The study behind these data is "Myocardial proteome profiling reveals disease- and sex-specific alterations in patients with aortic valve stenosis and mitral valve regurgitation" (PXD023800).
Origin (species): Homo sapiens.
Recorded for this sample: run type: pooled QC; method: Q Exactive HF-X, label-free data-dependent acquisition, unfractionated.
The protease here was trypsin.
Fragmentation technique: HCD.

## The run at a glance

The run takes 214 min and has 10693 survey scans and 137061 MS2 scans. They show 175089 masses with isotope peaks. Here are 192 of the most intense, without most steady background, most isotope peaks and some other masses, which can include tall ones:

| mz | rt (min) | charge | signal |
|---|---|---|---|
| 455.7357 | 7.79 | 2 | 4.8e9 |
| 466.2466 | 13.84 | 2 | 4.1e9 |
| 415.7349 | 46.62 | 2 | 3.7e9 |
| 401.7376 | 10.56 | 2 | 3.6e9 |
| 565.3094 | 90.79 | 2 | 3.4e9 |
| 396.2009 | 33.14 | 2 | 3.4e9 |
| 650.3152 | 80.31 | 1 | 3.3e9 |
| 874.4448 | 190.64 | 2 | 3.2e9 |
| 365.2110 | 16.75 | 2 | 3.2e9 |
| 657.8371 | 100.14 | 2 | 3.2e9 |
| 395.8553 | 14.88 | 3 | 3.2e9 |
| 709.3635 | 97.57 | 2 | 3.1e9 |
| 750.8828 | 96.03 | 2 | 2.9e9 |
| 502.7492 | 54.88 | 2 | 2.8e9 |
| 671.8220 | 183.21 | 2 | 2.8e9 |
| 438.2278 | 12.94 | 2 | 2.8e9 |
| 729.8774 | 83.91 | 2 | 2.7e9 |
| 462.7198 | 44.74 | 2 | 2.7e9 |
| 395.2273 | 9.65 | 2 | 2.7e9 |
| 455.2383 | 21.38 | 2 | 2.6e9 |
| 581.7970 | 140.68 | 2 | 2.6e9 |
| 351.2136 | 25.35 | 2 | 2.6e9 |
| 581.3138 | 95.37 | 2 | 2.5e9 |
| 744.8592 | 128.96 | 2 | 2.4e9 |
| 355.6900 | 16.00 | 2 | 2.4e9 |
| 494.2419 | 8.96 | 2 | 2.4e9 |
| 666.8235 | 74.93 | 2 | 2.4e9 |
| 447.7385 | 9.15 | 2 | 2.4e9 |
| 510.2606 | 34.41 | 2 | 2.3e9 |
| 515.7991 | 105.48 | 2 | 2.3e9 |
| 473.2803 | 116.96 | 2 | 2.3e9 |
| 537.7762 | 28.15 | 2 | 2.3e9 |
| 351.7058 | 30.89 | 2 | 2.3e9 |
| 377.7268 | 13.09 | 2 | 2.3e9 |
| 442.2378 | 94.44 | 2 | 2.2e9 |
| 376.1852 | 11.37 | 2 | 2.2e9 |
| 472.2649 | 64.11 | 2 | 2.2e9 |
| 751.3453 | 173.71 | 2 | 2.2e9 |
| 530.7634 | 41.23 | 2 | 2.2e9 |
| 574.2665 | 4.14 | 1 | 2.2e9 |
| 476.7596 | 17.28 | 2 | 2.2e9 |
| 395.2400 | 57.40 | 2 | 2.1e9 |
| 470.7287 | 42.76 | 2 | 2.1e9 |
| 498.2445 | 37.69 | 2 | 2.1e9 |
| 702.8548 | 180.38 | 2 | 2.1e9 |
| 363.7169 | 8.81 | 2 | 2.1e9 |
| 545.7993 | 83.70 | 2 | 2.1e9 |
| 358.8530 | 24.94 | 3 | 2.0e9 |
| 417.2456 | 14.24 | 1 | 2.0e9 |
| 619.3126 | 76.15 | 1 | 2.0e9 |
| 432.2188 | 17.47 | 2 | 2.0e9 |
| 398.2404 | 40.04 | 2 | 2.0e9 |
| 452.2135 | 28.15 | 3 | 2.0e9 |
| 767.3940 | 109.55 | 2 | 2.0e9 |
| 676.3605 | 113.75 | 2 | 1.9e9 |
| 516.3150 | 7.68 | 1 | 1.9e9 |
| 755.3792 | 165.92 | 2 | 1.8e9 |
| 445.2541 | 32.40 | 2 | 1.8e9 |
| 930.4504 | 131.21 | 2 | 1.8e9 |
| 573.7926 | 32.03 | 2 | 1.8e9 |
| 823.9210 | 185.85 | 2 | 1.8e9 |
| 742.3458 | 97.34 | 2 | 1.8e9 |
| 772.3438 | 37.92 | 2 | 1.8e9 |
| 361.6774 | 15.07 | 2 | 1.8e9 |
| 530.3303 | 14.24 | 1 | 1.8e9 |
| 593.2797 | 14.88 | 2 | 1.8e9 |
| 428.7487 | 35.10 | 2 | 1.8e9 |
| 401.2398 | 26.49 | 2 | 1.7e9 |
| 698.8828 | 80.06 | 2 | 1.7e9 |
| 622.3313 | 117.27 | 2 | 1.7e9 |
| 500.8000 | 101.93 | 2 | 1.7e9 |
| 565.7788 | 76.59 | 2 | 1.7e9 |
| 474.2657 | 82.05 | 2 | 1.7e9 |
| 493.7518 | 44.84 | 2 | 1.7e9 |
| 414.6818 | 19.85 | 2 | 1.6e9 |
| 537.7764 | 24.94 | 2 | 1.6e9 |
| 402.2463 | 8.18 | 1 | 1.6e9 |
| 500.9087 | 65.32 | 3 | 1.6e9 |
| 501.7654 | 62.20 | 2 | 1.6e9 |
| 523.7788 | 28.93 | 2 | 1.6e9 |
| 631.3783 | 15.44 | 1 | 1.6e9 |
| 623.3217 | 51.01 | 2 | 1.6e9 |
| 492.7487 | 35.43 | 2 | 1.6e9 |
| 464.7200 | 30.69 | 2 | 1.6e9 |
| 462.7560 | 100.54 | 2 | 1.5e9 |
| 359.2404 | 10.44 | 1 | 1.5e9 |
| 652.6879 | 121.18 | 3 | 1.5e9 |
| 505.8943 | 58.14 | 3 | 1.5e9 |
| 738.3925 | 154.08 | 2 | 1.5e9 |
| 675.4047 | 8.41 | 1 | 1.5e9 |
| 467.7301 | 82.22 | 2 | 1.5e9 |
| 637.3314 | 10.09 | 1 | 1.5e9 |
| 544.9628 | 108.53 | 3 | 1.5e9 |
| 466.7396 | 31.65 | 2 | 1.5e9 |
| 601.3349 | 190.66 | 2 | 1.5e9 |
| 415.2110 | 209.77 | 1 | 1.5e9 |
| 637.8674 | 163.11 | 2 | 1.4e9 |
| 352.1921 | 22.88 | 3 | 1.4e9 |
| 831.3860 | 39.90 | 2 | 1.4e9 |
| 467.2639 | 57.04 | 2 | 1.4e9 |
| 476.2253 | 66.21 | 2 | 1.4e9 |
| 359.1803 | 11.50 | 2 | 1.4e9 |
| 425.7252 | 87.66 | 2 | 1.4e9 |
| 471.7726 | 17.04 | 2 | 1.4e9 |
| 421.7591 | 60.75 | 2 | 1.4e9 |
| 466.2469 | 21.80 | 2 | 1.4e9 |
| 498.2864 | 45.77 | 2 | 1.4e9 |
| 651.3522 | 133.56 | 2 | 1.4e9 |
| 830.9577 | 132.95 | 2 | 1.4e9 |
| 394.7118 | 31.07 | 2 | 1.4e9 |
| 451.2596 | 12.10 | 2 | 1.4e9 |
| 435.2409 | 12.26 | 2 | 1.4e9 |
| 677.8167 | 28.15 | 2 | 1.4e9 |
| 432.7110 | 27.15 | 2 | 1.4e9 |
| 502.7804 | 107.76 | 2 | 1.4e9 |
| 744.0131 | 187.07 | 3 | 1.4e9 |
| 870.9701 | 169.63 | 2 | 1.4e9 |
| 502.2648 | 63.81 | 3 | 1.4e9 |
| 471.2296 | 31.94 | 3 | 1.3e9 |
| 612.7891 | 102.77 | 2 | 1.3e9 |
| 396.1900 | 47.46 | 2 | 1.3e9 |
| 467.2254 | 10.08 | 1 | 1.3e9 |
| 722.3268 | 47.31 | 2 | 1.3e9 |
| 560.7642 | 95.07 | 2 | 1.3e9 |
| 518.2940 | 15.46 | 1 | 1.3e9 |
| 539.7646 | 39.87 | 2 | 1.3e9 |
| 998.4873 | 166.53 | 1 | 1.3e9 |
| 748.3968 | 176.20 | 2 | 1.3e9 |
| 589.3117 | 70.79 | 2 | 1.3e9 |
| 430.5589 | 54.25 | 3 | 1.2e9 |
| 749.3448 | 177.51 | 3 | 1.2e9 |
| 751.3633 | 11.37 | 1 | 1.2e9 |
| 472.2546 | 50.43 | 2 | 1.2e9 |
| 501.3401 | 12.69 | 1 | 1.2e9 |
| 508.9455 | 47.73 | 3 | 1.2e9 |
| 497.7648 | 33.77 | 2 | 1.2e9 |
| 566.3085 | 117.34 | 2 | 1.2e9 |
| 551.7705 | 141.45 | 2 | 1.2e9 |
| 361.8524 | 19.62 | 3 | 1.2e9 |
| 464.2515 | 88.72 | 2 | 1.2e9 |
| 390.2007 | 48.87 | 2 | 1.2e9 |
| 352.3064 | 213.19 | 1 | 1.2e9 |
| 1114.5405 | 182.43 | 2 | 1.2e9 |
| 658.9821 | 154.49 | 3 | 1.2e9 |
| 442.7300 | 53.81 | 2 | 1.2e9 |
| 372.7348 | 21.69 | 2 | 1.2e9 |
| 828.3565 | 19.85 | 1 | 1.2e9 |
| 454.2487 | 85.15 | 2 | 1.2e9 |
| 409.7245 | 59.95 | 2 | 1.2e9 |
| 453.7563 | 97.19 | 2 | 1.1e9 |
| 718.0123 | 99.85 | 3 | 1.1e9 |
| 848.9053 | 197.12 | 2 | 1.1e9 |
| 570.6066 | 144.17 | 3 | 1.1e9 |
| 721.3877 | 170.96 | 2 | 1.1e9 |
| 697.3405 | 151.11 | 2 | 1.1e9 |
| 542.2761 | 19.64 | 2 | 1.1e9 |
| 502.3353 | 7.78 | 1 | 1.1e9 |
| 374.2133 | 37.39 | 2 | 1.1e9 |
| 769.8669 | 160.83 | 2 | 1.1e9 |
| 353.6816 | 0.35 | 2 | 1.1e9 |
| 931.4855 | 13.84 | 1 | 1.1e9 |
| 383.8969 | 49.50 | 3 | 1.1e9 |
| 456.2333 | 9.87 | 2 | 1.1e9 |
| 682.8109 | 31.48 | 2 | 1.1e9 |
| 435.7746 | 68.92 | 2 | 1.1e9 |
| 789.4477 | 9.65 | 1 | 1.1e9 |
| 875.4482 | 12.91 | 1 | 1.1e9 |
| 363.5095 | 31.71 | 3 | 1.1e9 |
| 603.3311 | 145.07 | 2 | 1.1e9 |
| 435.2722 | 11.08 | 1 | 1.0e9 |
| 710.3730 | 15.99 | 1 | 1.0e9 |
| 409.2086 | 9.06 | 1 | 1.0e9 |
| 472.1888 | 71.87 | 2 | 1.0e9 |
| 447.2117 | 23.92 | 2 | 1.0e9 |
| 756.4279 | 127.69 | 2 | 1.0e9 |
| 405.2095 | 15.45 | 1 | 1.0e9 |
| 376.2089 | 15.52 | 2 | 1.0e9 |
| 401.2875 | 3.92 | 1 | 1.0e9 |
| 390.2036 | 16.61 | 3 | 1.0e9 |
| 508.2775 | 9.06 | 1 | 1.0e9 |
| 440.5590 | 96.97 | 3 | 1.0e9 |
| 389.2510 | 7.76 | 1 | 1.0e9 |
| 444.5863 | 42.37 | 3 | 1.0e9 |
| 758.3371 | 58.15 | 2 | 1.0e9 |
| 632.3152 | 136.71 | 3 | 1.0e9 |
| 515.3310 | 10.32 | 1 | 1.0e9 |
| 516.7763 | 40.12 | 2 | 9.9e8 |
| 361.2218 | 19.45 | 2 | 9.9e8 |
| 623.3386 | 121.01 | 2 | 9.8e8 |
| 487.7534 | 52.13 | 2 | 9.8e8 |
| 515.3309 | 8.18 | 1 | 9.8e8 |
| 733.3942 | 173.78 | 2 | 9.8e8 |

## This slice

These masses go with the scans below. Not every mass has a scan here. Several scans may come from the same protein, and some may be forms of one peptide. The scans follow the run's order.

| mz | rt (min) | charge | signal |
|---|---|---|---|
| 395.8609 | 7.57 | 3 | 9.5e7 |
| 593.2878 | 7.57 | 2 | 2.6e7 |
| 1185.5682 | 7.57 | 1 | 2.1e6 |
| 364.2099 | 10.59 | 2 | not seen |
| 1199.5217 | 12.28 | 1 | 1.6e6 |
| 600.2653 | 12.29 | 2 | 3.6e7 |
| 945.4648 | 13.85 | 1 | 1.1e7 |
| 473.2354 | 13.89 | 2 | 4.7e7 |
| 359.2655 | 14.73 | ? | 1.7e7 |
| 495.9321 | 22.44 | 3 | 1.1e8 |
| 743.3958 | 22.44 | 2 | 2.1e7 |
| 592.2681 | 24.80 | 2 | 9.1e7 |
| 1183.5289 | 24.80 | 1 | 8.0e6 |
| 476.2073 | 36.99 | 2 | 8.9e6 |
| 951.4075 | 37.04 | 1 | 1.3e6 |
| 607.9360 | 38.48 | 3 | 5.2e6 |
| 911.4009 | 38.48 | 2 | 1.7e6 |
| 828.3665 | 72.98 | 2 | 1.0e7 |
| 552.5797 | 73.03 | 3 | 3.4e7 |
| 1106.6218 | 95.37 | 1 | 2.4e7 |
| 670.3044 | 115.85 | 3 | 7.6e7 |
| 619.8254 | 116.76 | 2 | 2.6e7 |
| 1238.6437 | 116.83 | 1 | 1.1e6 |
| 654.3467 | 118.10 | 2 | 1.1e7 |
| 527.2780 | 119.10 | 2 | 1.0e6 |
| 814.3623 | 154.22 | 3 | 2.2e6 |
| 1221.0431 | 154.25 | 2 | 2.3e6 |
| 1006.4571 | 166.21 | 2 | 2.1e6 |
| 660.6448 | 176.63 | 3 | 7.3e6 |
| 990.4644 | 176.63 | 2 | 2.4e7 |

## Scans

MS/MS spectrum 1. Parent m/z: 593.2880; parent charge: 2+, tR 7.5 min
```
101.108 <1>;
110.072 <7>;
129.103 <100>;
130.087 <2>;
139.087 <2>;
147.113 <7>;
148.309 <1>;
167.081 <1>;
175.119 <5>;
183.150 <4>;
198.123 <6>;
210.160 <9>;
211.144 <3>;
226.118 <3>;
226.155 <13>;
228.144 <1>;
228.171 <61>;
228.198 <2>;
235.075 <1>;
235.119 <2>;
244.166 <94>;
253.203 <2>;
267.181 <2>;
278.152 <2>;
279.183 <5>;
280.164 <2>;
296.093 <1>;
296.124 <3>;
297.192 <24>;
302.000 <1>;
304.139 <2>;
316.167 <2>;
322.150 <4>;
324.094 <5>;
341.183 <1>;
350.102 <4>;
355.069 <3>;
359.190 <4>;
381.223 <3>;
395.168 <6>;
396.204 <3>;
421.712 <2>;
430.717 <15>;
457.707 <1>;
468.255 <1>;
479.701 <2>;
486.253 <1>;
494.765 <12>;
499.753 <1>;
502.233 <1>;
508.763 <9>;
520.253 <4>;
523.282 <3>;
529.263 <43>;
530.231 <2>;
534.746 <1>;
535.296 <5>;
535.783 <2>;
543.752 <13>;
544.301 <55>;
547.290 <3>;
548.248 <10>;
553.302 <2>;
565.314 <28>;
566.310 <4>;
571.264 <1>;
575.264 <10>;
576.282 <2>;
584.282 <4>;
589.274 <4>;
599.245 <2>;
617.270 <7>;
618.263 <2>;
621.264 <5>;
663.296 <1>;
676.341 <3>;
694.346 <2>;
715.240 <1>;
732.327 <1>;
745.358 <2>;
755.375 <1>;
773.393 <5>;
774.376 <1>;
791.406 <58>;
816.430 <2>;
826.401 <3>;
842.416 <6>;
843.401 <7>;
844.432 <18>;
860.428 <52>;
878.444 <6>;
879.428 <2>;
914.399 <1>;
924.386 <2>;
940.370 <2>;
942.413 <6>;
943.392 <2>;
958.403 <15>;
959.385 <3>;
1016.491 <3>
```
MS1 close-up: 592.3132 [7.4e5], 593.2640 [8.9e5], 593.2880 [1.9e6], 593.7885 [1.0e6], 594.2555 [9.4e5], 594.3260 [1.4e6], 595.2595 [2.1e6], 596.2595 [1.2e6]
Peak identities: 147.11 y(1)+ +K; 244.17 y(2)+ +P; 381.22 y(3)+ +H; 468.26 y(4)+ +S; 565.31 y(5)+ +P; 694.35 y(6)+ +E; 791.41 y(7)+ +P; 396.20 y(7)++; 958.40 y(8)+ +S(+79.97); 479.70 y(8)++; 543.75 y(9)++ +K; 228.17 b(2)+ +VK; 395.17 b(3)+ +S(+79.97); 621.26 b(5)+ +PE; 942.41 b(8)+ +PSH; 129.10 y(1)-H2O+; 130.09 y(1)-NH3+; 226.16 y(2)-H2O+; 547.29 y(5)-H2O+; 676.34 y(6)-H2O+; 773.39 y(7)-H2O+; 774.38 y(7)-NH3+; 860.43 y(8)-H3PO4+; 430.72 y(8)-H3PO4++; 494.77 y(9)-H3PO4++; 534.75 y(9)-H2O++; 210.16 b(2)-H2O+; 211.14 b(2)-NH3+; 297.19 b(3)-H3PO4+; 523.28 b(5)-H3PO4+; 844.43 b(8)-H3PO4+; 924.39 b(8)-H2O+; 544.30 parent-H3PO4++; 584.28 parent-H2O++; 235.12 internal-HP; 304.14 internal-PSH-H2O; 322.15 internal-PSH; 548.25 internal-PEPSH; 101.11 Imm-K; 110.07 Imm-H
Putative IDs: {"VKS(+79.97)PEPSHPK": "near certain"}
From: Titin (TTN, Q8WZ42)

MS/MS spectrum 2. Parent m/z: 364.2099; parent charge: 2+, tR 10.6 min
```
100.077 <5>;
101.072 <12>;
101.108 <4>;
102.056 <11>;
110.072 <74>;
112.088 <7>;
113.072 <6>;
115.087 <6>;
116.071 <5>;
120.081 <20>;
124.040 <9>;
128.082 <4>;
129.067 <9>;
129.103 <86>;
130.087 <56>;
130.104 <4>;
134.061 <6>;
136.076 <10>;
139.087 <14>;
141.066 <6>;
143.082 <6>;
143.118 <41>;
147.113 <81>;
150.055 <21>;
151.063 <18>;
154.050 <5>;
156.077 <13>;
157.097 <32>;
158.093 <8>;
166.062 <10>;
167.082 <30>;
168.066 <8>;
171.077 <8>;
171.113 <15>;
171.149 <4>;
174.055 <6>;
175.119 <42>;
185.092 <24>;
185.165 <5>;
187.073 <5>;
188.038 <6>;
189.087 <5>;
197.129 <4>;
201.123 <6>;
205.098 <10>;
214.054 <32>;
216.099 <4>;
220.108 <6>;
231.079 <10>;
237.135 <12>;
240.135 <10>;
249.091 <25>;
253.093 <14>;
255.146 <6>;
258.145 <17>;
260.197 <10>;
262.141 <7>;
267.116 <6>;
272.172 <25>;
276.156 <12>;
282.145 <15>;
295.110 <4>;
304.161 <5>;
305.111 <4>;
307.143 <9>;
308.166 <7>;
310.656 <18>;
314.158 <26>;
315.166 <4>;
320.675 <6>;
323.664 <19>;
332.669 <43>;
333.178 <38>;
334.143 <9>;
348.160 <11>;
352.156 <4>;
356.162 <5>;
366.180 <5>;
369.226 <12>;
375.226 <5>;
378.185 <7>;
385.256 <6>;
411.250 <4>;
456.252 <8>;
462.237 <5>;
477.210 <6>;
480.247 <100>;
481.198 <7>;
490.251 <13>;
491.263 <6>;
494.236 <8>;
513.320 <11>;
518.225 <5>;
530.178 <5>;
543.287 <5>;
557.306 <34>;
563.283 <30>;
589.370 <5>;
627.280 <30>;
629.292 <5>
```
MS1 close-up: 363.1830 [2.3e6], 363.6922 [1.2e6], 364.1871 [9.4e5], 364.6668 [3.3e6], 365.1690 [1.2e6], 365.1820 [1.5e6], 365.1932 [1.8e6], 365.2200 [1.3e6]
Peak identities: 175.12 y(1)+ +R; 272.17 y(2)+ +P; 369.23 y(3)+ +P; 557.31 y(5)+ +TS; 171.11 b(2)+ +AV; 158.09 y(1)-NH3+; 255.15 y(2)-NH3+; 143.12 a(2)+; 112.09 Imm-R-NH3
Putative IDs: {"AVTSPPR": "very likely"}
From: Titin (TTN, Q8WZ42)

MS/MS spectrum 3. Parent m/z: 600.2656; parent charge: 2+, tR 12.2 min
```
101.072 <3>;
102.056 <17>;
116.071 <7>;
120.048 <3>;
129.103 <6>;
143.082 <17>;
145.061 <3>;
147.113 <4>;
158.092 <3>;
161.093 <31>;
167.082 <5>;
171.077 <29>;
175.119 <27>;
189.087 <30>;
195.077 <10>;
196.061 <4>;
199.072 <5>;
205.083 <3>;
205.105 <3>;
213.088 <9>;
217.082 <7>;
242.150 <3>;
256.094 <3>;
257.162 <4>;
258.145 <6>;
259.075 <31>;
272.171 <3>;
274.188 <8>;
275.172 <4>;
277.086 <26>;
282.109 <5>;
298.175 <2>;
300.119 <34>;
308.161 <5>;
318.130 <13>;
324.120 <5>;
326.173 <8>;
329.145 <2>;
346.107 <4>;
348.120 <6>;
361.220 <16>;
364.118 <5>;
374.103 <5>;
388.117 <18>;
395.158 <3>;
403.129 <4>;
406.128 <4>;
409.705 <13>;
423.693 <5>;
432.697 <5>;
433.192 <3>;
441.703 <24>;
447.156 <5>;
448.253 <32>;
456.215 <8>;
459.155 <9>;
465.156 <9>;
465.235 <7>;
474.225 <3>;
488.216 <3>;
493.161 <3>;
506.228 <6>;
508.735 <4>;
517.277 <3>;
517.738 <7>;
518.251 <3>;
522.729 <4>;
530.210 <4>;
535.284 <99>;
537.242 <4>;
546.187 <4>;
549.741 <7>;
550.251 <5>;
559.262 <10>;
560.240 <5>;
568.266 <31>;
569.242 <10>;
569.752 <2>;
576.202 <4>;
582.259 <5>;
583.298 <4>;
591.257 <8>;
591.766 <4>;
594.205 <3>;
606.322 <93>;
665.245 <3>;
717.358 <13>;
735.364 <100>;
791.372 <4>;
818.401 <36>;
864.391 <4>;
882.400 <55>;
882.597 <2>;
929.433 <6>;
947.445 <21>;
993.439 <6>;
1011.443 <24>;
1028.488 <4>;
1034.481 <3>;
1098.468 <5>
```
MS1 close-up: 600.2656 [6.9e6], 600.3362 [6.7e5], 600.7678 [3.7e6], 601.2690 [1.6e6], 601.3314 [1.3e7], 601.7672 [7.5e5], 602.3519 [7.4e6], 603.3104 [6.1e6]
Peak identities: 175.12 y(1)+ +R; 274.19 y(2)+ +V; 361.22 y(3)+ +S; 448.25 y(4)+ +S; 535.28 y(5)+ +S; 606.32 y(6)+ +A; 735.36 y(7)+ +E; 882.40 y(8)+ +M(+15.99); 441.70 y(8)++; 1011.44 y(9)+ +E; 506.23 y(9)++; 1098.47 y(10)+ +S; 549.74 y(10)++; 189.09 b(2)+ +TS; 318.13 b(3)+ +E; 594.21 b(5)+ +M(+15.99)E; 665.25 b(6)+ +A; 158.09 y(1)-NH3+; 257.16 y(2)-NH3+; 517.28 y(5)-H2O+; 717.36 y(7)-H2O+; 818.40 y(8)-CH4SO+; 864.39 y(8)-H2O+; 409.71 y(8)-CH4SO++; 432.70 y(8)-H2O++; 433.19 y(8)-NH3++; 947.45 y(9)-CH4SO+; 993.44 y(9)-H2O+; 474.23 y(9)-CH4SO++; 1034.48 y(10)-CH4SO+; 517.74 y(10)-CH4SO++; 171.08 b(2)-H2O+; 300.12 b(3)-H2O+; 447.16 b(4)-H2O+; 530.21 b(5)-CH4SO+; 576.20 b(5)-H2O+; 161.09 a(2)+; 568.27 parent-CH4SO++; 591.26 parent-H2O++; 199.07 internal-SE-H2O; 217.08 internal-SE; 259.08 internal-EM(+15.99)-H2O; 277.09 internal-EM(+15.99); 346.11 internal-SEM(+15.99)-H2O; 348.12 internal-M(+15.99)EA; 364.12 internal-SEM(+15.99); 388.12 internal-EM(+15.99)E-H2O; 406.13 internal-EM(+15.99)E; 493.16 internal-SEM(+15.99)E; 102.06 Imm-E
Putative IDs: {"TSEM(+15.99)EASSSVR": "near certain"}
From: Titin (TTN, Q8WZ42)

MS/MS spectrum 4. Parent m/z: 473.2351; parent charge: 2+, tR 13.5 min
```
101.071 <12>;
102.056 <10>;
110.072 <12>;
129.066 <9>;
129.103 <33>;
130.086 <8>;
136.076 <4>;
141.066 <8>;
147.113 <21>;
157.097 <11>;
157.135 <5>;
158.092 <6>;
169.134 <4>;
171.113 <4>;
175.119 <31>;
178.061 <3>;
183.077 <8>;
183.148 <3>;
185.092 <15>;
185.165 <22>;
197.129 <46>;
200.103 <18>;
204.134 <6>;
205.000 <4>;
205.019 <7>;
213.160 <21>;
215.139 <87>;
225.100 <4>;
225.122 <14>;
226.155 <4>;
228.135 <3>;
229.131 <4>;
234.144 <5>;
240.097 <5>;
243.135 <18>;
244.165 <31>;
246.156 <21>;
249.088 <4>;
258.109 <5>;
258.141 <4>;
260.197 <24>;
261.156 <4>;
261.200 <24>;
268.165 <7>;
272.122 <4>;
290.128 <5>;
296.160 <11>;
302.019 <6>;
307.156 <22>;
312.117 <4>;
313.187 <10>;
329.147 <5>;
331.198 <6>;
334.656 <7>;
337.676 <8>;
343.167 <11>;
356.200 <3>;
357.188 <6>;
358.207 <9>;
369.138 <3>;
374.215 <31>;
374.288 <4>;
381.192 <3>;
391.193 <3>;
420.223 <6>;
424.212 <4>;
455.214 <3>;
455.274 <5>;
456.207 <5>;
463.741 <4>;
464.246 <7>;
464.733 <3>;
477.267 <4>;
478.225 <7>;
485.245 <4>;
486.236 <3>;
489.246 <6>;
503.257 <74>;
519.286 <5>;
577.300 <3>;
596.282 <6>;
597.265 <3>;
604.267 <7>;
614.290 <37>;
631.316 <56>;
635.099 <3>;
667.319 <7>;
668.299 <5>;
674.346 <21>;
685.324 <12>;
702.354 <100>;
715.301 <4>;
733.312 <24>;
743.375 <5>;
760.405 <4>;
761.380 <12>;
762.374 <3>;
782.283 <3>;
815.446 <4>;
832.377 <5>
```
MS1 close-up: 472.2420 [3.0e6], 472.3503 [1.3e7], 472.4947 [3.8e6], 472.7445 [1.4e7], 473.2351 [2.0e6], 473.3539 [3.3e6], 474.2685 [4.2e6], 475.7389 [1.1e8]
Peak identities: 175.12 y(1)+ +R; 391.19 y(3)+ +SE; 478.23 y(4)+ +S; 577.30 y(5)+ +V; 674.35 y(6)+ +P; 337.68 y(6)++; 761.38 y(7)+ +S; 381.19 y(7)++; 185.09 b(2)+ +SP; 272.12 b(3)+ +S; 158.09 y(1)-NH3+; 743.38 y(7)-H2O+; 157.10 a(2)+; 102.06 Imm-E
Putative IDs: {"SPSPVSSER": "very likely"}
From: Titin (TTN, Q8WZ42)

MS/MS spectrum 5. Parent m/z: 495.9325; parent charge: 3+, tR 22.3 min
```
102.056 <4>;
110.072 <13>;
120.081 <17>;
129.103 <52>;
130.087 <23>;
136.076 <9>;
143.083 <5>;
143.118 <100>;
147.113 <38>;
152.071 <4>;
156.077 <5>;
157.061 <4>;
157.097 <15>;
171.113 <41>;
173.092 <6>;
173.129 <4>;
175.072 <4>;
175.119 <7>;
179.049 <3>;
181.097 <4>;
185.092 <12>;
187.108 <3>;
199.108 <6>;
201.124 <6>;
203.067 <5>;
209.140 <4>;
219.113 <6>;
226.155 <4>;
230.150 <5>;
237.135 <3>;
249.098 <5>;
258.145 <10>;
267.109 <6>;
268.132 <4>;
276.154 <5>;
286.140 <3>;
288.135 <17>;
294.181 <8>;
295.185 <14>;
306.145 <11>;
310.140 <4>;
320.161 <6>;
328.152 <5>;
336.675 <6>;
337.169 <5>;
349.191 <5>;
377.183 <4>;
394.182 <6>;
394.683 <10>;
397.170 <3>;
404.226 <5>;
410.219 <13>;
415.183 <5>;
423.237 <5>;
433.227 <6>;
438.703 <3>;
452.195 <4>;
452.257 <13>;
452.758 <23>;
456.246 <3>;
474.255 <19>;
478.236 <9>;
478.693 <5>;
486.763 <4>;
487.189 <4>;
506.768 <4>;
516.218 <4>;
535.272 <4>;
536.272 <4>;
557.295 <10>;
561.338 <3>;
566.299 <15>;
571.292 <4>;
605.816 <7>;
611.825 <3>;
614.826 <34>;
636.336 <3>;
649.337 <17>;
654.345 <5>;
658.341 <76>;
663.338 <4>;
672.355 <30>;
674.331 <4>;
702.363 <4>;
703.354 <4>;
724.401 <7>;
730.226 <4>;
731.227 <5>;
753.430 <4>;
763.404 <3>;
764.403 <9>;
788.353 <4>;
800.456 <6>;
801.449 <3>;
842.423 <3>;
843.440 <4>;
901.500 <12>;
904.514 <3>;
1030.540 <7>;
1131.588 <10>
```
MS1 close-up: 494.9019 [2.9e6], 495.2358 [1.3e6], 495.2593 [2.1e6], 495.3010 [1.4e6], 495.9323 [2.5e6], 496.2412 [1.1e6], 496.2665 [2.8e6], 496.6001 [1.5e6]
Peak identities: 147.11 y(1)+ +K; 276.15 y(2)+ +E; 474.26 y(4)+ +PT; 672.36 y(6)+ +PT; 800.46 y(7)+ +K; 901.50 y(8)+ +T; 1030.54 y(9)+ +E; 1131.59 y(10)+ +T; 566.30 y(10)++; 614.83 y(11)++ +P; 410.22 y(11)+++; 658.34 y(12)++ +S; 171.11 b(2)+ +AV; 258.15 b(3)+ +S; 456.25 b(5)+ +PT; 506.77 b(10)++; 605.82 b(12)++ +PT; 129.10 y(1)-H2O+; 130.09 y(1)-NH3+; 557.30 y(5)-H2O+; 654.35 y(6)-H2O+; 649.34 y(12)-H2O++; 143.12 a(2)+; 230.15 a(3)+; 157.10 internal-SP-CO; 181.10 internal-PT-H2O; 185.09 internal-SP; 187.11 internal-VS; 199.11 internal-PT; 226.16 internal-KP; 286.14 internal-SPT; 310.14 internal-PTE-H2O; 328.15 internal-PTE; 415.18 internal-SPTE; 102.06 Imm-E
Putative IDs: {"AVSPTETKPTPTEK": "near certain"}
From: Titin (TTN, Q8WZ42)

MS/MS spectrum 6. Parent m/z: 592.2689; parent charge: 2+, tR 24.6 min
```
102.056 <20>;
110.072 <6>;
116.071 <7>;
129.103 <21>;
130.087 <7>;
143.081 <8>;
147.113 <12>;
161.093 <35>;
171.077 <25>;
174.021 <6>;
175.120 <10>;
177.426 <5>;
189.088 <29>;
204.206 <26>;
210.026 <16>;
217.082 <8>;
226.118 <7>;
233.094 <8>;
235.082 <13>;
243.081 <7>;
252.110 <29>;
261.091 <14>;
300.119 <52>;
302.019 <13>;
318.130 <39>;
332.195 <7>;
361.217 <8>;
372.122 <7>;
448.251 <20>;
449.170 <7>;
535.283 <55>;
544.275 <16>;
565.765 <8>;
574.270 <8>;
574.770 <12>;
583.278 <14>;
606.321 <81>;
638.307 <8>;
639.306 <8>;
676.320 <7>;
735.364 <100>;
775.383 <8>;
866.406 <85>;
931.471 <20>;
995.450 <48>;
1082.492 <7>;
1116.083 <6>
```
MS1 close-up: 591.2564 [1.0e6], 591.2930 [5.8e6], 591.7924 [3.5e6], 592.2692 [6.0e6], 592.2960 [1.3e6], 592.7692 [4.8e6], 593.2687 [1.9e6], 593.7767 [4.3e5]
Relative to scan 3, this peptide measures about 15.99 Da lighter. The peaks in common include scan 3's b(2)+, b(3)+, y(1)+, y(3)+, y(4)+, y(5)+, y(6)+ and y(7)+. Moved by the same mass: that scan's y(8)+ to 866.41, y(9)+ to 995.45, y(10)+ to 1082.49.
Peak identities: 175.12 y(1)+ +R; 361.22 y(3)+ +SV; 448.25 y(4)+ +S; 535.28 y(5)+ +S; 606.32 y(6)+ +A; 735.36 y(7)+ +E; 866.41 y(8)+ +M; 995.45 y(9)+ +E; 1082.49 y(10)+ +S; 189.09 b(2)+ +TS; 318.13 b(3)+ +E; 449.17 b(4)+ +M; 171.08 b(2)-H2O+; 300.12 b(3)-H2O+; 161.09 a(2)+; 217.08 internal-SE; 233.09 internal-EM-CO; 243.08 internal-EM-H2O; 261.09 internal-EM; 102.06 Imm-E
Putative IDs: {"TSEMEASSSVR": "near certain"}
From: Titin (TTN, Q8WZ42)

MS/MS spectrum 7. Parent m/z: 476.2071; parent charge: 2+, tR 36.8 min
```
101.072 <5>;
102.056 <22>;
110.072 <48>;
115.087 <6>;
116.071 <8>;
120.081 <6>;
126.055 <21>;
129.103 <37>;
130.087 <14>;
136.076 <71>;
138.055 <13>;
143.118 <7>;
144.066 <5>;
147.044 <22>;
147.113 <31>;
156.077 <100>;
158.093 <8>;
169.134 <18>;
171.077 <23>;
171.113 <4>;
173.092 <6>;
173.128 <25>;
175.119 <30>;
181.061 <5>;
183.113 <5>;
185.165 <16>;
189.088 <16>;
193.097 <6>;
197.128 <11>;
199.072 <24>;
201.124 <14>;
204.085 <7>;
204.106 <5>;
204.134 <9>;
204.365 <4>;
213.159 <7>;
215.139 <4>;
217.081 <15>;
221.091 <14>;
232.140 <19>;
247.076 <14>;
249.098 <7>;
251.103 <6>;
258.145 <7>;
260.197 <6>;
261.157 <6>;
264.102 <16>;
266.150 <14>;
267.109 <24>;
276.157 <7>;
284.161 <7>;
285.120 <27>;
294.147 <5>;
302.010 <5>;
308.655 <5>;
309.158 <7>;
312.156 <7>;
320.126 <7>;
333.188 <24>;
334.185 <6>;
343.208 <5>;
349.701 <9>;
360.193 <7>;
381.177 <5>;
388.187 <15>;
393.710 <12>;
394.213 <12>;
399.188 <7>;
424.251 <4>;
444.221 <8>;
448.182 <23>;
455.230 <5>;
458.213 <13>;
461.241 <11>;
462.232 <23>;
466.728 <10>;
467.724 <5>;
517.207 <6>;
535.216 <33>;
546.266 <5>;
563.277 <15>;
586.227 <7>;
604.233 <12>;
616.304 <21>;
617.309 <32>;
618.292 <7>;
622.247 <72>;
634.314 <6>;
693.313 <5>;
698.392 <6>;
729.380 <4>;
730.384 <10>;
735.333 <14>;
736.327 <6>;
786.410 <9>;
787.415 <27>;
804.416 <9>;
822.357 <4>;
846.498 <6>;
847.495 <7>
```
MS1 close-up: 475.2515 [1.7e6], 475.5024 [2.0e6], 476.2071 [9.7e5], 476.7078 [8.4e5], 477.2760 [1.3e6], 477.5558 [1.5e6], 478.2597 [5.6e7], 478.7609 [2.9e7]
Peak identities: 156.08 y(1)+ +H; 285.12 y(2)+ +E; 448.18 y(3)+ +Y; 535.22 y(4)+ +S; 622.25 y(5)+ +S; 735.33 y(6)+ +L; 822.36 y(7)+ +S; 217.08 b(2)+ +ES; 267.11 y(2)-H2O+; 517.21 y(4)-H2O+; 604.23 y(5)-H2O+; 199.07 b(2)-H2O+; 312.16 b(3)-H2O+; 399.19 b(4)-H2O+; 102.06 a(1)+; 189.09 a(2)+; 110.07 Imm-H; 136.08 Imm-Y
Putative IDs: {"ESLSSYEH": "near certain"}
From: Titin (TTN, Q8WZ42)

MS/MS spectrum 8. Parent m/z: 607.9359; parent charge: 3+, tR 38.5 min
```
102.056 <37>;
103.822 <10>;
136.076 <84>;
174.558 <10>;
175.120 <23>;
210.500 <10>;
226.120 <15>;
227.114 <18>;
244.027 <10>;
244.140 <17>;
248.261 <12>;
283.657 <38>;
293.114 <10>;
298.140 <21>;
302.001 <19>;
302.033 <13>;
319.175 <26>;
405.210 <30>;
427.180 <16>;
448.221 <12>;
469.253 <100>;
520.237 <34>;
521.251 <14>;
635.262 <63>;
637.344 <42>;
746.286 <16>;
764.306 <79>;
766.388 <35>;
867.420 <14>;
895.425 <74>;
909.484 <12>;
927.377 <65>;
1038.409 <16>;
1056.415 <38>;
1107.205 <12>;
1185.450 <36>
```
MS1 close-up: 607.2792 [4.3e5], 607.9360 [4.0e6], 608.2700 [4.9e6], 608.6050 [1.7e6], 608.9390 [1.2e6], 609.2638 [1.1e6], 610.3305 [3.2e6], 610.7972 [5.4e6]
Peak identities: 175.12 y(1)+ +R; 405.21 y(3)+ +TE; 520.24 y(4)+ +D; 635.26 y(5)+ +D; 764.31 y(6)+ +E; 927.38 y(7)+ +Y; 1056.42 y(8)+ +E; 1185.45 y(9)+ +E; 244.14 b(2)+ +SR; 469.25 b(4)+ +PQ; 283.66 b(5)++ +P; 637.34 b(6)+ +A; 319.18 b(6)++; 766.39 b(7)+ +E; 895.43 b(8)+ +E; 448.22 b(8)++; 746.29 y(6)-H2O+; 1038.41 y(8)-H2O+; 227.11 b(2)-NH3+; 226.12 b(4)-H2O++; 293.11 internal-EY; 298.14 internal-PAE; 427.18 internal-PAEE; 102.06 Imm-E; 136.08 Imm-Y
Putative IDs: {"SRPQPAEEYEDDTER": "near certain"}
From: Titin (TTN, Q8WZ42)

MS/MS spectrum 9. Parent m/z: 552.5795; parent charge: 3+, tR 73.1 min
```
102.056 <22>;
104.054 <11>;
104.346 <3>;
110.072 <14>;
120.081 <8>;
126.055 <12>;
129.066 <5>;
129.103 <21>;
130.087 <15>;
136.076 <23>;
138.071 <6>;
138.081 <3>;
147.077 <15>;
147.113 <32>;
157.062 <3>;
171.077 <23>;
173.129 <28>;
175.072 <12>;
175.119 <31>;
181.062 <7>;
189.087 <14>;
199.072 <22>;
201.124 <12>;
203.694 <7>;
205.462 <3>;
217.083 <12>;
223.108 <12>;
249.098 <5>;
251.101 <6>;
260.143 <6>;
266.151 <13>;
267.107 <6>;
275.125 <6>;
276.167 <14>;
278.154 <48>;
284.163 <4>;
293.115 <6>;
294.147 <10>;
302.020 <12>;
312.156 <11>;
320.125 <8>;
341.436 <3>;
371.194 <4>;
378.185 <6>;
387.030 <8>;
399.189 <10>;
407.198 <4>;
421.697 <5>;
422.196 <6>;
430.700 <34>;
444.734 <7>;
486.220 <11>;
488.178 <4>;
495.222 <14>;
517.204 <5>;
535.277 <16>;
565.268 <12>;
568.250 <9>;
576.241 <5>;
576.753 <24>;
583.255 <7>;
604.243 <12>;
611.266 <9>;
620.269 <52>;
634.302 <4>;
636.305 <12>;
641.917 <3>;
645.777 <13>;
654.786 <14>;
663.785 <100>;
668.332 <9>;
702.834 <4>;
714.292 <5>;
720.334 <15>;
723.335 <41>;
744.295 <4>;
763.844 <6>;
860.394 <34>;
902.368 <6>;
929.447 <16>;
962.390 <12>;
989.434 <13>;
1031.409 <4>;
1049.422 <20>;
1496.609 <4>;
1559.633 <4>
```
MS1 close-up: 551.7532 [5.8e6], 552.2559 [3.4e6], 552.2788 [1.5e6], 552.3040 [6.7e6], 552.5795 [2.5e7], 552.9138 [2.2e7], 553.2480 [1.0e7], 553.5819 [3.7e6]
Compared with scan 7, the neutral mass is about 704.32 Da heavier. The peaks in common include scan 7's b(2)+. Moved by the same mass: that scan's y(1)+ to 860.39 (y(8)+ here), y(2)+ to 989.43 (y(9)+ here).
Peak identities: 147.11 y(1)+ +K; 278.15 y(2)+ +M; 407.20 y(3)+ +E; 565.27 y(5)+ +SA; 636.31 y(6)+ +A; 723.34 y(7)+ +S; 860.39 y(8)+ +H; 430.70 y(8)++; 989.43 y(9)+ +E; 495.22 y(9)++; 576.75 y(10)++ +Y; 620.27 y(11)++ +S; 663.79 y(12)++ +S; 720.33 y(13)++ +L; 763.84 y(14)++ +S; 217.08 b(2)+ +ES; 129.10 y(1)-H2O+; 130.09 y(1)-NH3+; 260.14 y(2)-H2O+; 421.70 y(8)-H2O++; 611.27 y(11)-H2O++; 654.79 y(12)-H2O++; 199.07 b(2)-H2O+; 312.16 b(3)-H2O+; 399.19 b(4)-H2O+; 486.22 b(5)-H2O+; 102.06 a(1)+; 189.09 a(2)+; 147.08 internal-SS-CO; 157.06 internal-SS-H2O; 173.13 internal-SL-CO; 175.07 internal-SS; 201.12 internal-SL; 223.11 internal-SY-CO; 249.10 internal-EH-H2O; 251.10 internal-SY; 267.11 internal-EH; 293.12 internal-YE; 517.20 internal-SYEH; 104.05 Imm-M; 110.07 Imm-H; 136.08 Imm-Y
Putative IDs: {"ESLSSYEHSASAEMK": "near certain"}
From: Titin (TTN, Q8WZ42)

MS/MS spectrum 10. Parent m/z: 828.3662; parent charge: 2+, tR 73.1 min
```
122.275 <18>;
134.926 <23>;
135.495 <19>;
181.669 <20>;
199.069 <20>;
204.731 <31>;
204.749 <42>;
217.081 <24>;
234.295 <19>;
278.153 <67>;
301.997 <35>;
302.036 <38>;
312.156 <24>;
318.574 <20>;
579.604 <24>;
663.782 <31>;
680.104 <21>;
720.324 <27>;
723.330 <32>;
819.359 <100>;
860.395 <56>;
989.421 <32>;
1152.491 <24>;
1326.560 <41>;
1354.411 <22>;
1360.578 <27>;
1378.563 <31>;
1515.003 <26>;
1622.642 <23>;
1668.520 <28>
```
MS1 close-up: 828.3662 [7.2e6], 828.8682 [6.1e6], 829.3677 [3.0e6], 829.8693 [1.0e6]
The same neutral mass as scan 9, at another charge and at about the same time. Shared peaks include scan 9's b(2)+, y(2)+, y(7)+, y(8)+, y(9)+, y(12)++ and y(13)++.
Peak identities: 278.15 y(2)+ +MK; 723.33 y(7)+; 860.40 y(8)+ +H; 989.42 y(9)+ +E; 1152.49 y(10)+ +Y; 1326.56 y(12)+ +SS; 663.78 y(12)++; 720.32 y(13)++ +L; 217.08 b(2)+ +ES; 1378.56 b(13)+; 199.07 b(2)-H2O+; 312.16 b(3)-H2O+; 819.36 parent-H2O++
Putative IDs: {"ESLSSYEHSASAEMK": "near certain"}
From: Titin (TTN, Q8WZ42)

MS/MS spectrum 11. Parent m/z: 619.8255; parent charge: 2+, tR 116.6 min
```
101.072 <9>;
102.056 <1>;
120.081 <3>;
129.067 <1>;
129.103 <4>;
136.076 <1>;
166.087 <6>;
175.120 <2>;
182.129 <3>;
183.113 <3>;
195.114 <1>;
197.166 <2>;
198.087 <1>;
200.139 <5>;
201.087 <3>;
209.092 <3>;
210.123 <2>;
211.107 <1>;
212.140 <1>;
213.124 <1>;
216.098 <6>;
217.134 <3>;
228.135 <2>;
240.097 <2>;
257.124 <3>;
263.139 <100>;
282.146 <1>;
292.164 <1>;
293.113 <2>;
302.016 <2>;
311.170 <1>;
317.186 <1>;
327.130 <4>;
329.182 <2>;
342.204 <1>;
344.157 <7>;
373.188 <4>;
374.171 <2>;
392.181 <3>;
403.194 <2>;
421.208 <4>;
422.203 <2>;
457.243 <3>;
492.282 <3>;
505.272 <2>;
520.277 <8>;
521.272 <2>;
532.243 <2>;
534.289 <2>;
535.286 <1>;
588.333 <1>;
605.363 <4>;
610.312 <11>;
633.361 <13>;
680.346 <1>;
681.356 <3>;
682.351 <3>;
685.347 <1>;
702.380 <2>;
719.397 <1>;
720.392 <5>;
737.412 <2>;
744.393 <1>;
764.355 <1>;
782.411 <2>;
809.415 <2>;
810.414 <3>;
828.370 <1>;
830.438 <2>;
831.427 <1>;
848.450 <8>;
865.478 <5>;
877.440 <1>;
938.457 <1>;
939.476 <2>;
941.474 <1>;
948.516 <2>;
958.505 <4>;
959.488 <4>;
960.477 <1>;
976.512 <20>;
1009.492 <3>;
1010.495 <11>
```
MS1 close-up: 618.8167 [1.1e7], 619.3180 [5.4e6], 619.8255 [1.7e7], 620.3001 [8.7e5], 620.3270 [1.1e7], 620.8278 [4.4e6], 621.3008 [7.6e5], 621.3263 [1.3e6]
Peak identities: 166.09 y(1)+ +F; 263.14 y(2)+ +P; 292.16 b(2)+ +KY; 421.21 b(3)+ +E; 520.28 b(4)+ +V; 633.36 b(5)+ +L; 317.19 b(5)++; 720.39 b(6)+ +S; 848.45 b(7)+ +Q; 976.51 b(8)+ +Q; 373.19 y(3)-H2O+; 374.17 y(3)-NH3+; 403.19 b(3)-H2O+; 702.38 b(6)-H2O+; 830.44 b(7)-H2O+; 831.43 b(7)-NH3+; 958.51 b(8)-H2O+; 959.49 b(8)-NH3+; 492.28 a(4)+; 605.36 a(5)+; 948.52 a(8)+; 198.09 internal-SQ-H2O; 216.10 internal-SQ; 257.12 internal-QQ; 293.11 internal-YE; 311.17 internal-LSQ-H2O; 329.18 internal-LSQ; 342.20 internal-EVL; 344.16 internal-SQQ; 392.18 internal-YEV; 457.24 internal-LSQQ; 101.07 Imm-Q; 102.06 Imm-E; 120.08 Imm-F; 136.08 Imm-Y
Putative IDs: {"KYEVLSQQPF": "near certain"}
From: Titin (TTN, Q8WZ42)

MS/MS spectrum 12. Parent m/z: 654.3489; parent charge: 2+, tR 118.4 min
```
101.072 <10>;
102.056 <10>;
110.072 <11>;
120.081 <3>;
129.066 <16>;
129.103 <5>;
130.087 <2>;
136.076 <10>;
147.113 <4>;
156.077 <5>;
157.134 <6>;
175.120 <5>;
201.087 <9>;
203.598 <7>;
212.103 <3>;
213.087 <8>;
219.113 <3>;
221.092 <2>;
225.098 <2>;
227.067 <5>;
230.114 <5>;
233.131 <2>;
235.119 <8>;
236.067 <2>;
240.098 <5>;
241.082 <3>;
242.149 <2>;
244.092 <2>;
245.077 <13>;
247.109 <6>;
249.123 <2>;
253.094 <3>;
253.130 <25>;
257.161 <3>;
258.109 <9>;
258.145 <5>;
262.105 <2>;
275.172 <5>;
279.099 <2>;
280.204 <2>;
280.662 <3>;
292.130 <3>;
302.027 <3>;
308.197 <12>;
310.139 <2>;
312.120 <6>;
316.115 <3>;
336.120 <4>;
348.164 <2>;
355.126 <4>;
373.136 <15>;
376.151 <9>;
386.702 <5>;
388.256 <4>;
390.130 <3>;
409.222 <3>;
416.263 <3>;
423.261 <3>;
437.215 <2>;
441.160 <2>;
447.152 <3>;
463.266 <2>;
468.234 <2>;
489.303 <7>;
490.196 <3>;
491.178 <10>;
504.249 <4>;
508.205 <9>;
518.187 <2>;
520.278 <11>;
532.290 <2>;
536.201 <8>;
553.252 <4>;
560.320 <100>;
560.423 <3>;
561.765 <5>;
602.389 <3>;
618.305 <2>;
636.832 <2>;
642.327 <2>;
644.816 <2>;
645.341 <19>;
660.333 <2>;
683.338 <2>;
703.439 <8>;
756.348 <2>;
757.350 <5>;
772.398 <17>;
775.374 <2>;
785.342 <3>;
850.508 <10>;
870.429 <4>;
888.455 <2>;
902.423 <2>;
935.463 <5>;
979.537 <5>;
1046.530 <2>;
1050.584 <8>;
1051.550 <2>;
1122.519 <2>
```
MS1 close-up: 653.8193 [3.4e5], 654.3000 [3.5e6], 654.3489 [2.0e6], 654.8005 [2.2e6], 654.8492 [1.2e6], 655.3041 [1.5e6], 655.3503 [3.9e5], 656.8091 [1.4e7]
Peak identities: 147.11 y(1)+ +K; 275.17 y(2)+ +Q; 388.26 y(3)+ +I; 489.30 y(4)+ +T; 602.39 y(5)+ +L; 703.44 y(6)+ +T; 850.51 y(7)+ +F; 1050.58 y(9)+ +AE; 258.11 b(2)+ +QE; 129.10 y(1)-H2O+; 130.09 y(1)-NH3+; 257.16 y(2)-H2O+; 258.15 y(2)-NH3+; 240.10 b(2)-H2O+; 241.08 b(2)-NH3+; 312.12 b(3)-NH3+; 441.16 b(4)-NH3+; 902.42 b(8)-H2O+; 101.07 a(1)+; 230.11 a(2)+; 645.34 parent-H2O++; 102.06 Imm-E; 120.08 Imm-F
Putative IDs: {"QEAEFTLTIQK": "near certain"}
From: Titin (TTN, Q8WZ42)

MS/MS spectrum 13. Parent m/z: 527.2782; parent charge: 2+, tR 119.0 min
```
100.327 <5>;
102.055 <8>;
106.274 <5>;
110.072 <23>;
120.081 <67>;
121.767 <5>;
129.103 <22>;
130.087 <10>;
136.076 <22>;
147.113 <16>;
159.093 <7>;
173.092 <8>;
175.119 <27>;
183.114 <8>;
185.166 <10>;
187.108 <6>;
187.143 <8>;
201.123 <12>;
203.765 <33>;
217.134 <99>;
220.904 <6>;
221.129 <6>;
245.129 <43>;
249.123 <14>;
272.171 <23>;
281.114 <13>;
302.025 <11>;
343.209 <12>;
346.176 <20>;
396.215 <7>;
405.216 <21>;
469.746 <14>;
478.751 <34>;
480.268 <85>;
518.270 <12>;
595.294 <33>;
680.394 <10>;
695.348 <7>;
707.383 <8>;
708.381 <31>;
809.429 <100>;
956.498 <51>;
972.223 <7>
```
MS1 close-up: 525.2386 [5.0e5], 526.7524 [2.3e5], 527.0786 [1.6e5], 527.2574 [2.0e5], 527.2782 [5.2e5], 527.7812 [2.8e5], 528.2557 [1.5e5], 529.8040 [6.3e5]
Peak identities: 175.12 y(1)+ +R; 272.17 y(2)+ +P; 343.21 y(3)+ +A; 480.27 y(4)+ +H; 595.29 y(5)+ +D; 708.38 y(6)+ +L; 809.43 y(7)+ +T; 405.22 y(7)++; 956.50 y(8)+ +F; 478.75 y(8)++; 245.13 b(2)+ +PF; 346.18 b(3)+ +T; 396.22 y(7)-H2O++; 469.75 y(8)-H2O++; 217.13 a(2)+; 518.27 parent-H2O++; 221.13 internal-FT-CO; 249.12 internal-FT; 110.07 Imm-H; 120.08 Imm-F
Putative IDs: {"PFTLDHAPR": "near certain"}
From: Titin (TTN, Q8WZ42)

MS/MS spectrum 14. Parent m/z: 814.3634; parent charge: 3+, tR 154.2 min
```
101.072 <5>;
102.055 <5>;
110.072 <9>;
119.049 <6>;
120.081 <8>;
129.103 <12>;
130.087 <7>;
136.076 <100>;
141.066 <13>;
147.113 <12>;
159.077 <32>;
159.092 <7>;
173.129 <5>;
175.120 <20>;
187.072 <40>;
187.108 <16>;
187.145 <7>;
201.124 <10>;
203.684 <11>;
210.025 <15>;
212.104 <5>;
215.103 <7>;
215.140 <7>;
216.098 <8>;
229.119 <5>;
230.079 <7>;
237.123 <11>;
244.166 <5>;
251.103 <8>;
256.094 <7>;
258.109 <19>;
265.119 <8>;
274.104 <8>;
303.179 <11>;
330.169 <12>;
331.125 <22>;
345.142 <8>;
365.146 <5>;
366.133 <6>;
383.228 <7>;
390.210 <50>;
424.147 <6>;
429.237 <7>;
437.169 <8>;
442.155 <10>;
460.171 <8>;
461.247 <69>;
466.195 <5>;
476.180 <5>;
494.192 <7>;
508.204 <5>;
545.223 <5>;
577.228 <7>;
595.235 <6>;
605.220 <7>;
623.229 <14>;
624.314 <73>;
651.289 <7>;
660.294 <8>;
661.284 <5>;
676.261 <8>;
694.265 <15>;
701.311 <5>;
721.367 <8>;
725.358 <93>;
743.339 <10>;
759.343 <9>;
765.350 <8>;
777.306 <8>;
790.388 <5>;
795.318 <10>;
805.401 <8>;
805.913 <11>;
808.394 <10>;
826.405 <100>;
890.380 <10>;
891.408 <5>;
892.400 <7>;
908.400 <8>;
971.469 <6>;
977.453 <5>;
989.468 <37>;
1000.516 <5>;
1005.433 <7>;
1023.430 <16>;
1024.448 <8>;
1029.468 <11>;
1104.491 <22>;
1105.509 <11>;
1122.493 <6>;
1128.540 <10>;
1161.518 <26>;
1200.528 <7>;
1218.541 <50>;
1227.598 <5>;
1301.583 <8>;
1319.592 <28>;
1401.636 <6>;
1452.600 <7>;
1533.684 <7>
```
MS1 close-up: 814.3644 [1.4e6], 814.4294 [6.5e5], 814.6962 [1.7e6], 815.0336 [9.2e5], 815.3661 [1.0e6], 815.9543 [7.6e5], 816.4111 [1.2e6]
Peak identities: 175.12 y(1)+ +R; 303.18 y(2)+ +Q; 390.21 y(3)+ +S; 461.25 y(4)+ +A; 624.31 y(5)+ +Y; 725.36 y(6)+ +T; 826.41 y(7)+ +T; 989.47 y(8)+ +Y; 1104.49 y(9)+ +D; 1161.52 y(10)+ +G; 1218.54 y(11)+ +G; 1319.59 y(12)+ +T; 660.29 y(12)++; 1533.68 y(14)+ +DV; 187.07 b(2)+ +GE; 258.11 b(3)+ +A; 345.14 b(4)+ +S; 460.17 b(5)+ +D; 623.23 b(6)+ +Y; 694.27 b(7)+ +A; 795.32 b(8)+ +T; 908.40 b(9)+ +L; 1023.43 b(10)+ +D; 1122.49 b(11)+ +V; 1452.60 b(15)+; 808.39 y(7)-H2O+; 971.47 y(8)-H2O+; 1200.53 y(11)-H2O+; 1301.58 y(12)-H2O+; 651.29 y(12)-H2O++; 1401.64 y(13)-NH3+; 701.31 y(13)-NH3++; 442.16 b(5)-H2O+; 605.22 b(6)-H2O+; 676.26 b(7)-H2O+; 777.31 b(8)-H2O+; 890.38 b(9)-H2O+; 159.08 a(2)+; 595.24 a(6)+; 173.13 internal-VT-CO; 187.11 internal-DV-CO; 187.15 internal-TL-CO; 201.12 internal-VT; 215.10 internal-DV; 215.14 internal-TL; 216.10 internal-SQ; 229.12 internal-LD; 230.08 internal-GGD; 237.12 internal-YT-CO; 256.09 internal-ASD-H2O; 265.12 internal-YT; 274.10 internal-ASD; 330.17 internal-TLD; 331.13 internal-TGGD; 429.24 internal-TLDV; 437.17 internal-ASDY; 101.07 Imm-Q; 102.06 Imm-E; 136.08 Imm-Y
Putative IDs: {"GEASDYATLDVTGGDYTTYASQR": "near certain"}
From: Titin (TTN, Q8WZ42)

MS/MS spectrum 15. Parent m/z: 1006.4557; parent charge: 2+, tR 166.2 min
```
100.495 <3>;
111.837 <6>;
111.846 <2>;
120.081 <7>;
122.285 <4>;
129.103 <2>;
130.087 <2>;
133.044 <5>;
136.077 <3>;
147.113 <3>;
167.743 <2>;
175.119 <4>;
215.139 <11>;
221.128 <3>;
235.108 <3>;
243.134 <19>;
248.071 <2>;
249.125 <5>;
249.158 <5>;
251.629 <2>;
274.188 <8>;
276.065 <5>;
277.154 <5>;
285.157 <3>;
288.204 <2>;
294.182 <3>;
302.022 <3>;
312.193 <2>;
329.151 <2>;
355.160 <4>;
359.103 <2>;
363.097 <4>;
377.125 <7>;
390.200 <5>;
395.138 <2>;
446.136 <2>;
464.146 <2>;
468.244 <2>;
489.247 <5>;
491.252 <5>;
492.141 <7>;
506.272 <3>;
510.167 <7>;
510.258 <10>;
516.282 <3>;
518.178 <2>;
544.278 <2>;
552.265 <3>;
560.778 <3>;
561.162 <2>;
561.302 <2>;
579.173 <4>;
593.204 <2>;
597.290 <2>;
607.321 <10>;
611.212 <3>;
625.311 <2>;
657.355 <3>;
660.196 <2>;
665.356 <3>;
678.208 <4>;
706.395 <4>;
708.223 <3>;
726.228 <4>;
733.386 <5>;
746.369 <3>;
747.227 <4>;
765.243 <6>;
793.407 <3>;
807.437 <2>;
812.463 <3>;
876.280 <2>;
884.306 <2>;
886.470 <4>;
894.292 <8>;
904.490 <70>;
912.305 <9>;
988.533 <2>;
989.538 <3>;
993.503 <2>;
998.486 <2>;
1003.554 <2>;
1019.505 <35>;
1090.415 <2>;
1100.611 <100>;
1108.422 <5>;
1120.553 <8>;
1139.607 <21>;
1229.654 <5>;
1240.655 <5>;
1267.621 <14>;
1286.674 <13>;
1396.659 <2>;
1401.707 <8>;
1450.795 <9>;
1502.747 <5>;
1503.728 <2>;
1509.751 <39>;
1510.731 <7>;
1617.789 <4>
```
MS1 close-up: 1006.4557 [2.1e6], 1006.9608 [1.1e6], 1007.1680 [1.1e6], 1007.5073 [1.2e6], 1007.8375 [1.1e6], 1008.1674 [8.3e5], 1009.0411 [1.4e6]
Peak identities: 175.12 y(1)+ +R; 288.20 y(2)+ +L; 506.27 y(3)+ +W(+31.99); 607.32 y(4)+ +T; 706.40 y(5)+ +V; 807.44 y(6)+ +T; 904.49 y(7)+ +P; 1003.55 y(8)+ +V; 1100.61 y(9)+ +P; 1229.65 y(10)+ +E; 1286.67 y(11)+ +G; 1401.71 y(12)+ +D; 1502.75 y(13)+ +T; 1617.79 y(14)+ +D; 235.11 b(2)+ +FS; 395.14 b(3)+ +C(+57.02); 510.17 b(4)+ +D; 611.21 b(5)+ +T; 912.31 b(8)+ +DGE; 1108.42 b(10)+ +PV; 489.25 y(3)-NH3+; 886.47 y(7)-H2O+; 377.13 b(3)-H2O+; 593.20 b(5)-H2O+; 708.22 b(6)-H2O+; 765.24 b(7)-H2O+; 894.29 b(8)-H2O+; 1090.42 b(10)-H2O+; 884.31 a(8)+; 248.07 internal-SC(+57.02); 276.07 internal-C(+57.02)D; 294.18 internal-PVP; 363.10 internal-SC(+57.02)D; 464.15 internal-SC(+57.02)DT; 492.14 internal-C(+57.02)DTD; 120.08 Imm-F; 133.04 Imm-C(cam)
Putative IDs: {"FSC(+57.02)DTDGEPVPTVTW(+31.99)LR": "very likely"}
From: Titin (TTN, Q8WZ42)

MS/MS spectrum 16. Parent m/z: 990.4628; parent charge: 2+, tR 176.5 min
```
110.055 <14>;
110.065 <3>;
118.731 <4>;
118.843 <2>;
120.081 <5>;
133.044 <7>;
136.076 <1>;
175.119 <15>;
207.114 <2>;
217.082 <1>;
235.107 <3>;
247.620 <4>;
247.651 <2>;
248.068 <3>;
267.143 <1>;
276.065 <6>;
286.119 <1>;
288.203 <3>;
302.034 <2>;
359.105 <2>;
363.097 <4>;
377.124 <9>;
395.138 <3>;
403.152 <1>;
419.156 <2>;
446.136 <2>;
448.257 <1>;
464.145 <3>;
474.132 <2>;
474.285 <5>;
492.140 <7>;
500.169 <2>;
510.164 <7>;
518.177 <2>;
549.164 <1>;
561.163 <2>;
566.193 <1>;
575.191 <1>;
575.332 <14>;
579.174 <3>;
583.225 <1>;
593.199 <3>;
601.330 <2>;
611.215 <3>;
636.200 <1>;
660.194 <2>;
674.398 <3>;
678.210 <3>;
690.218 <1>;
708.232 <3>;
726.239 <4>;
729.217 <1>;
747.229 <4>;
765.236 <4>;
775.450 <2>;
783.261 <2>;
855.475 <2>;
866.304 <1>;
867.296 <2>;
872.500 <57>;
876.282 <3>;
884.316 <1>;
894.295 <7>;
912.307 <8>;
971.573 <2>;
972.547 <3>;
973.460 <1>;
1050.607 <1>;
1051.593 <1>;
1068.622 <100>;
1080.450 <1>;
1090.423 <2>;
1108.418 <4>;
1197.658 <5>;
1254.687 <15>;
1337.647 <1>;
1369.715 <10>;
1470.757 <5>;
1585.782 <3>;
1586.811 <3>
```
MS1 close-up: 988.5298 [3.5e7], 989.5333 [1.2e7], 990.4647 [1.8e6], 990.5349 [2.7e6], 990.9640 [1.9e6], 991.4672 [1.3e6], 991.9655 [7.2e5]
Compared with scan 15, this peptide measures about 31.99 Da lighter. Recurring here: that scan's b(2)+, b(3)+, b(4)+, b(5)+, b(8)+, b(10)+, y(1)+ and y(2)+. Moved by the same mass: scan 15's y(3)+ to 474.29, y(4)+ to 575.33, y(5)+ to 674.40, y(6)+ to 775.45, y(7)+ to 872.50.
Peak identities: 175.12 y(1)+ +R; 288.20 y(2)+ +L; 474.29 y(3)+ +W; 575.33 y(4)+ +T; 674.40 y(5)+ +V; 775.45 y(6)+ +T; 872.50 y(7)+ +P; 971.57 y(8)+ +V; 1068.62 y(9)+ +P; 1197.66 y(10)+ +E; 1254.69 y(11)+ +G; 1369.72 y(12)+ +D; 1470.76 y(13)+ +T; 1585.78 y(14)+ +D; 235.11 b(2)+ +FS; 395.14 b(3)+ +C(+57.02); 510.16 b(4)+ +D; 611.22 b(5)+ +T; 726.24 b(6)+ +D; 783.26 b(7)+ +G; 912.31 b(8)+ +E; 1108.42 b(10)+ +PV; 855.48 y(7)-NH3+; 1050.61 y(9)-H2O+; 1051.59 y(9)-NH3+; 377.12 b(3)-H2O+; 593.20 b(5)-H2O+; 708.23 b(6)-H2O+; 894.30 b(8)-H2O+; 1090.42 b(10)-H2O+; 207.11 a(2)+; 217.08 internal-DT; 248.07 internal-SC(+57.02); 276.07 internal-C(+57.02)D; 363.10 internal-SC(+57.02)D; 464.15 internal-SC(+57.02)DT; 492.14 internal-C(+57.02)DTD; 120.08 Imm-F; 133.04 Imm-C(cam)
Putative IDs: {"FSC(+57.02)DTDGEPVPTVTWLR": "near certain"}
From: Titin (TTN, Q8WZ42)

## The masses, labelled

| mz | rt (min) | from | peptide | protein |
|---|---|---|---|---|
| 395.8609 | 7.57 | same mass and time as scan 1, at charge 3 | VKS(+79.97)PEPSHPK | TTN |
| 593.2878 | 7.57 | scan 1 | VKS(+79.97)PEPSHPK | TTN |
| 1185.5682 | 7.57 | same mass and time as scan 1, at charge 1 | VKS(+79.97)PEPSHPK | TTN |
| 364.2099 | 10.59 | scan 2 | AVTSPPR | TTN |
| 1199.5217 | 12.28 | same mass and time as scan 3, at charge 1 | TSEM(+15.99)EASSSVR | TTN |
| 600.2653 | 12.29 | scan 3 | TSEM(+15.99)EASSSVR | TTN |
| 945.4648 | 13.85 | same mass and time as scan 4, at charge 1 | SPSPVSSER | TTN |
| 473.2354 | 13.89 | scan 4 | SPSPVSSER | TTN |
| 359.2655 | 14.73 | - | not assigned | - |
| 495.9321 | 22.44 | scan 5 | AVSPTETKPTPTEK | TTN |
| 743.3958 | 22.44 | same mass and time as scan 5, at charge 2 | AVSPTETKPTPTEK | TTN |
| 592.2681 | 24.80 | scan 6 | TSEMEASSSVR | TTN |
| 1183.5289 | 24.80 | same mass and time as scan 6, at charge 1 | TSEMEASSSVR | TTN |
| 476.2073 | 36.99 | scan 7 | ESLSSYEH | TTN |
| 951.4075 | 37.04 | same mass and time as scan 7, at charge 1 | ESLSSYEH | TTN |
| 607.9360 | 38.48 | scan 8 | SRPQPAEEYEDDTER | TTN |
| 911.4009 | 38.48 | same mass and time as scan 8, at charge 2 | SRPQPAEEYEDDTER | TTN |
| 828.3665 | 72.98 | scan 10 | ESLSSYEHSASAEMK | TTN |
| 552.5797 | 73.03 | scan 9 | ESLSSYEHSASAEMK | TTN |
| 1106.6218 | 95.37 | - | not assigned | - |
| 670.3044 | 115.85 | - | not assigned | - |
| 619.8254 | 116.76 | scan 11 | KYEVLSQQPF | TTN |
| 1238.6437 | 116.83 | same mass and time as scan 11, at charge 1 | KYEVLSQQPF | TTN |
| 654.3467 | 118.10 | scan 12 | QEAEFTLTIQK | TTN |
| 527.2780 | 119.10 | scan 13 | PFTLDHAPR | TTN |
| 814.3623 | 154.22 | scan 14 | GEASDYATLDVTGGDYTTYASQR | TTN |
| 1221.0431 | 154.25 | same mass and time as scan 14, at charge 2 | GEASDYATLDVTGGDYTTYASQR | TTN |
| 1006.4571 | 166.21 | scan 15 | FSC(+57.02)DTDGEPVPTVTW(+31.99)LR | TTN |
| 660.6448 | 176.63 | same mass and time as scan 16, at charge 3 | FSC(+57.02)DTDGEPVPTVTWLR | TTN |
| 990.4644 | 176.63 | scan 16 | FSC(+57.02)DTDGEPVPTVTWLR | TTN |

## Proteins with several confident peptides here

- Scans 1, 2, 3, 4, 5, 6, 7, 8, 9, 10, 11, 12, 13, 14, 15 and 16: 13 peptides of Titin (TTN, Q8WZ42). These scans cover residues 33219-33233, 33245-33253, 33286-33302, 33380-33402, 33429-33439, 33450-33464, 33507-33523, 33569-33579, 33586-33592 and 33612-33635 of its 34350 residues.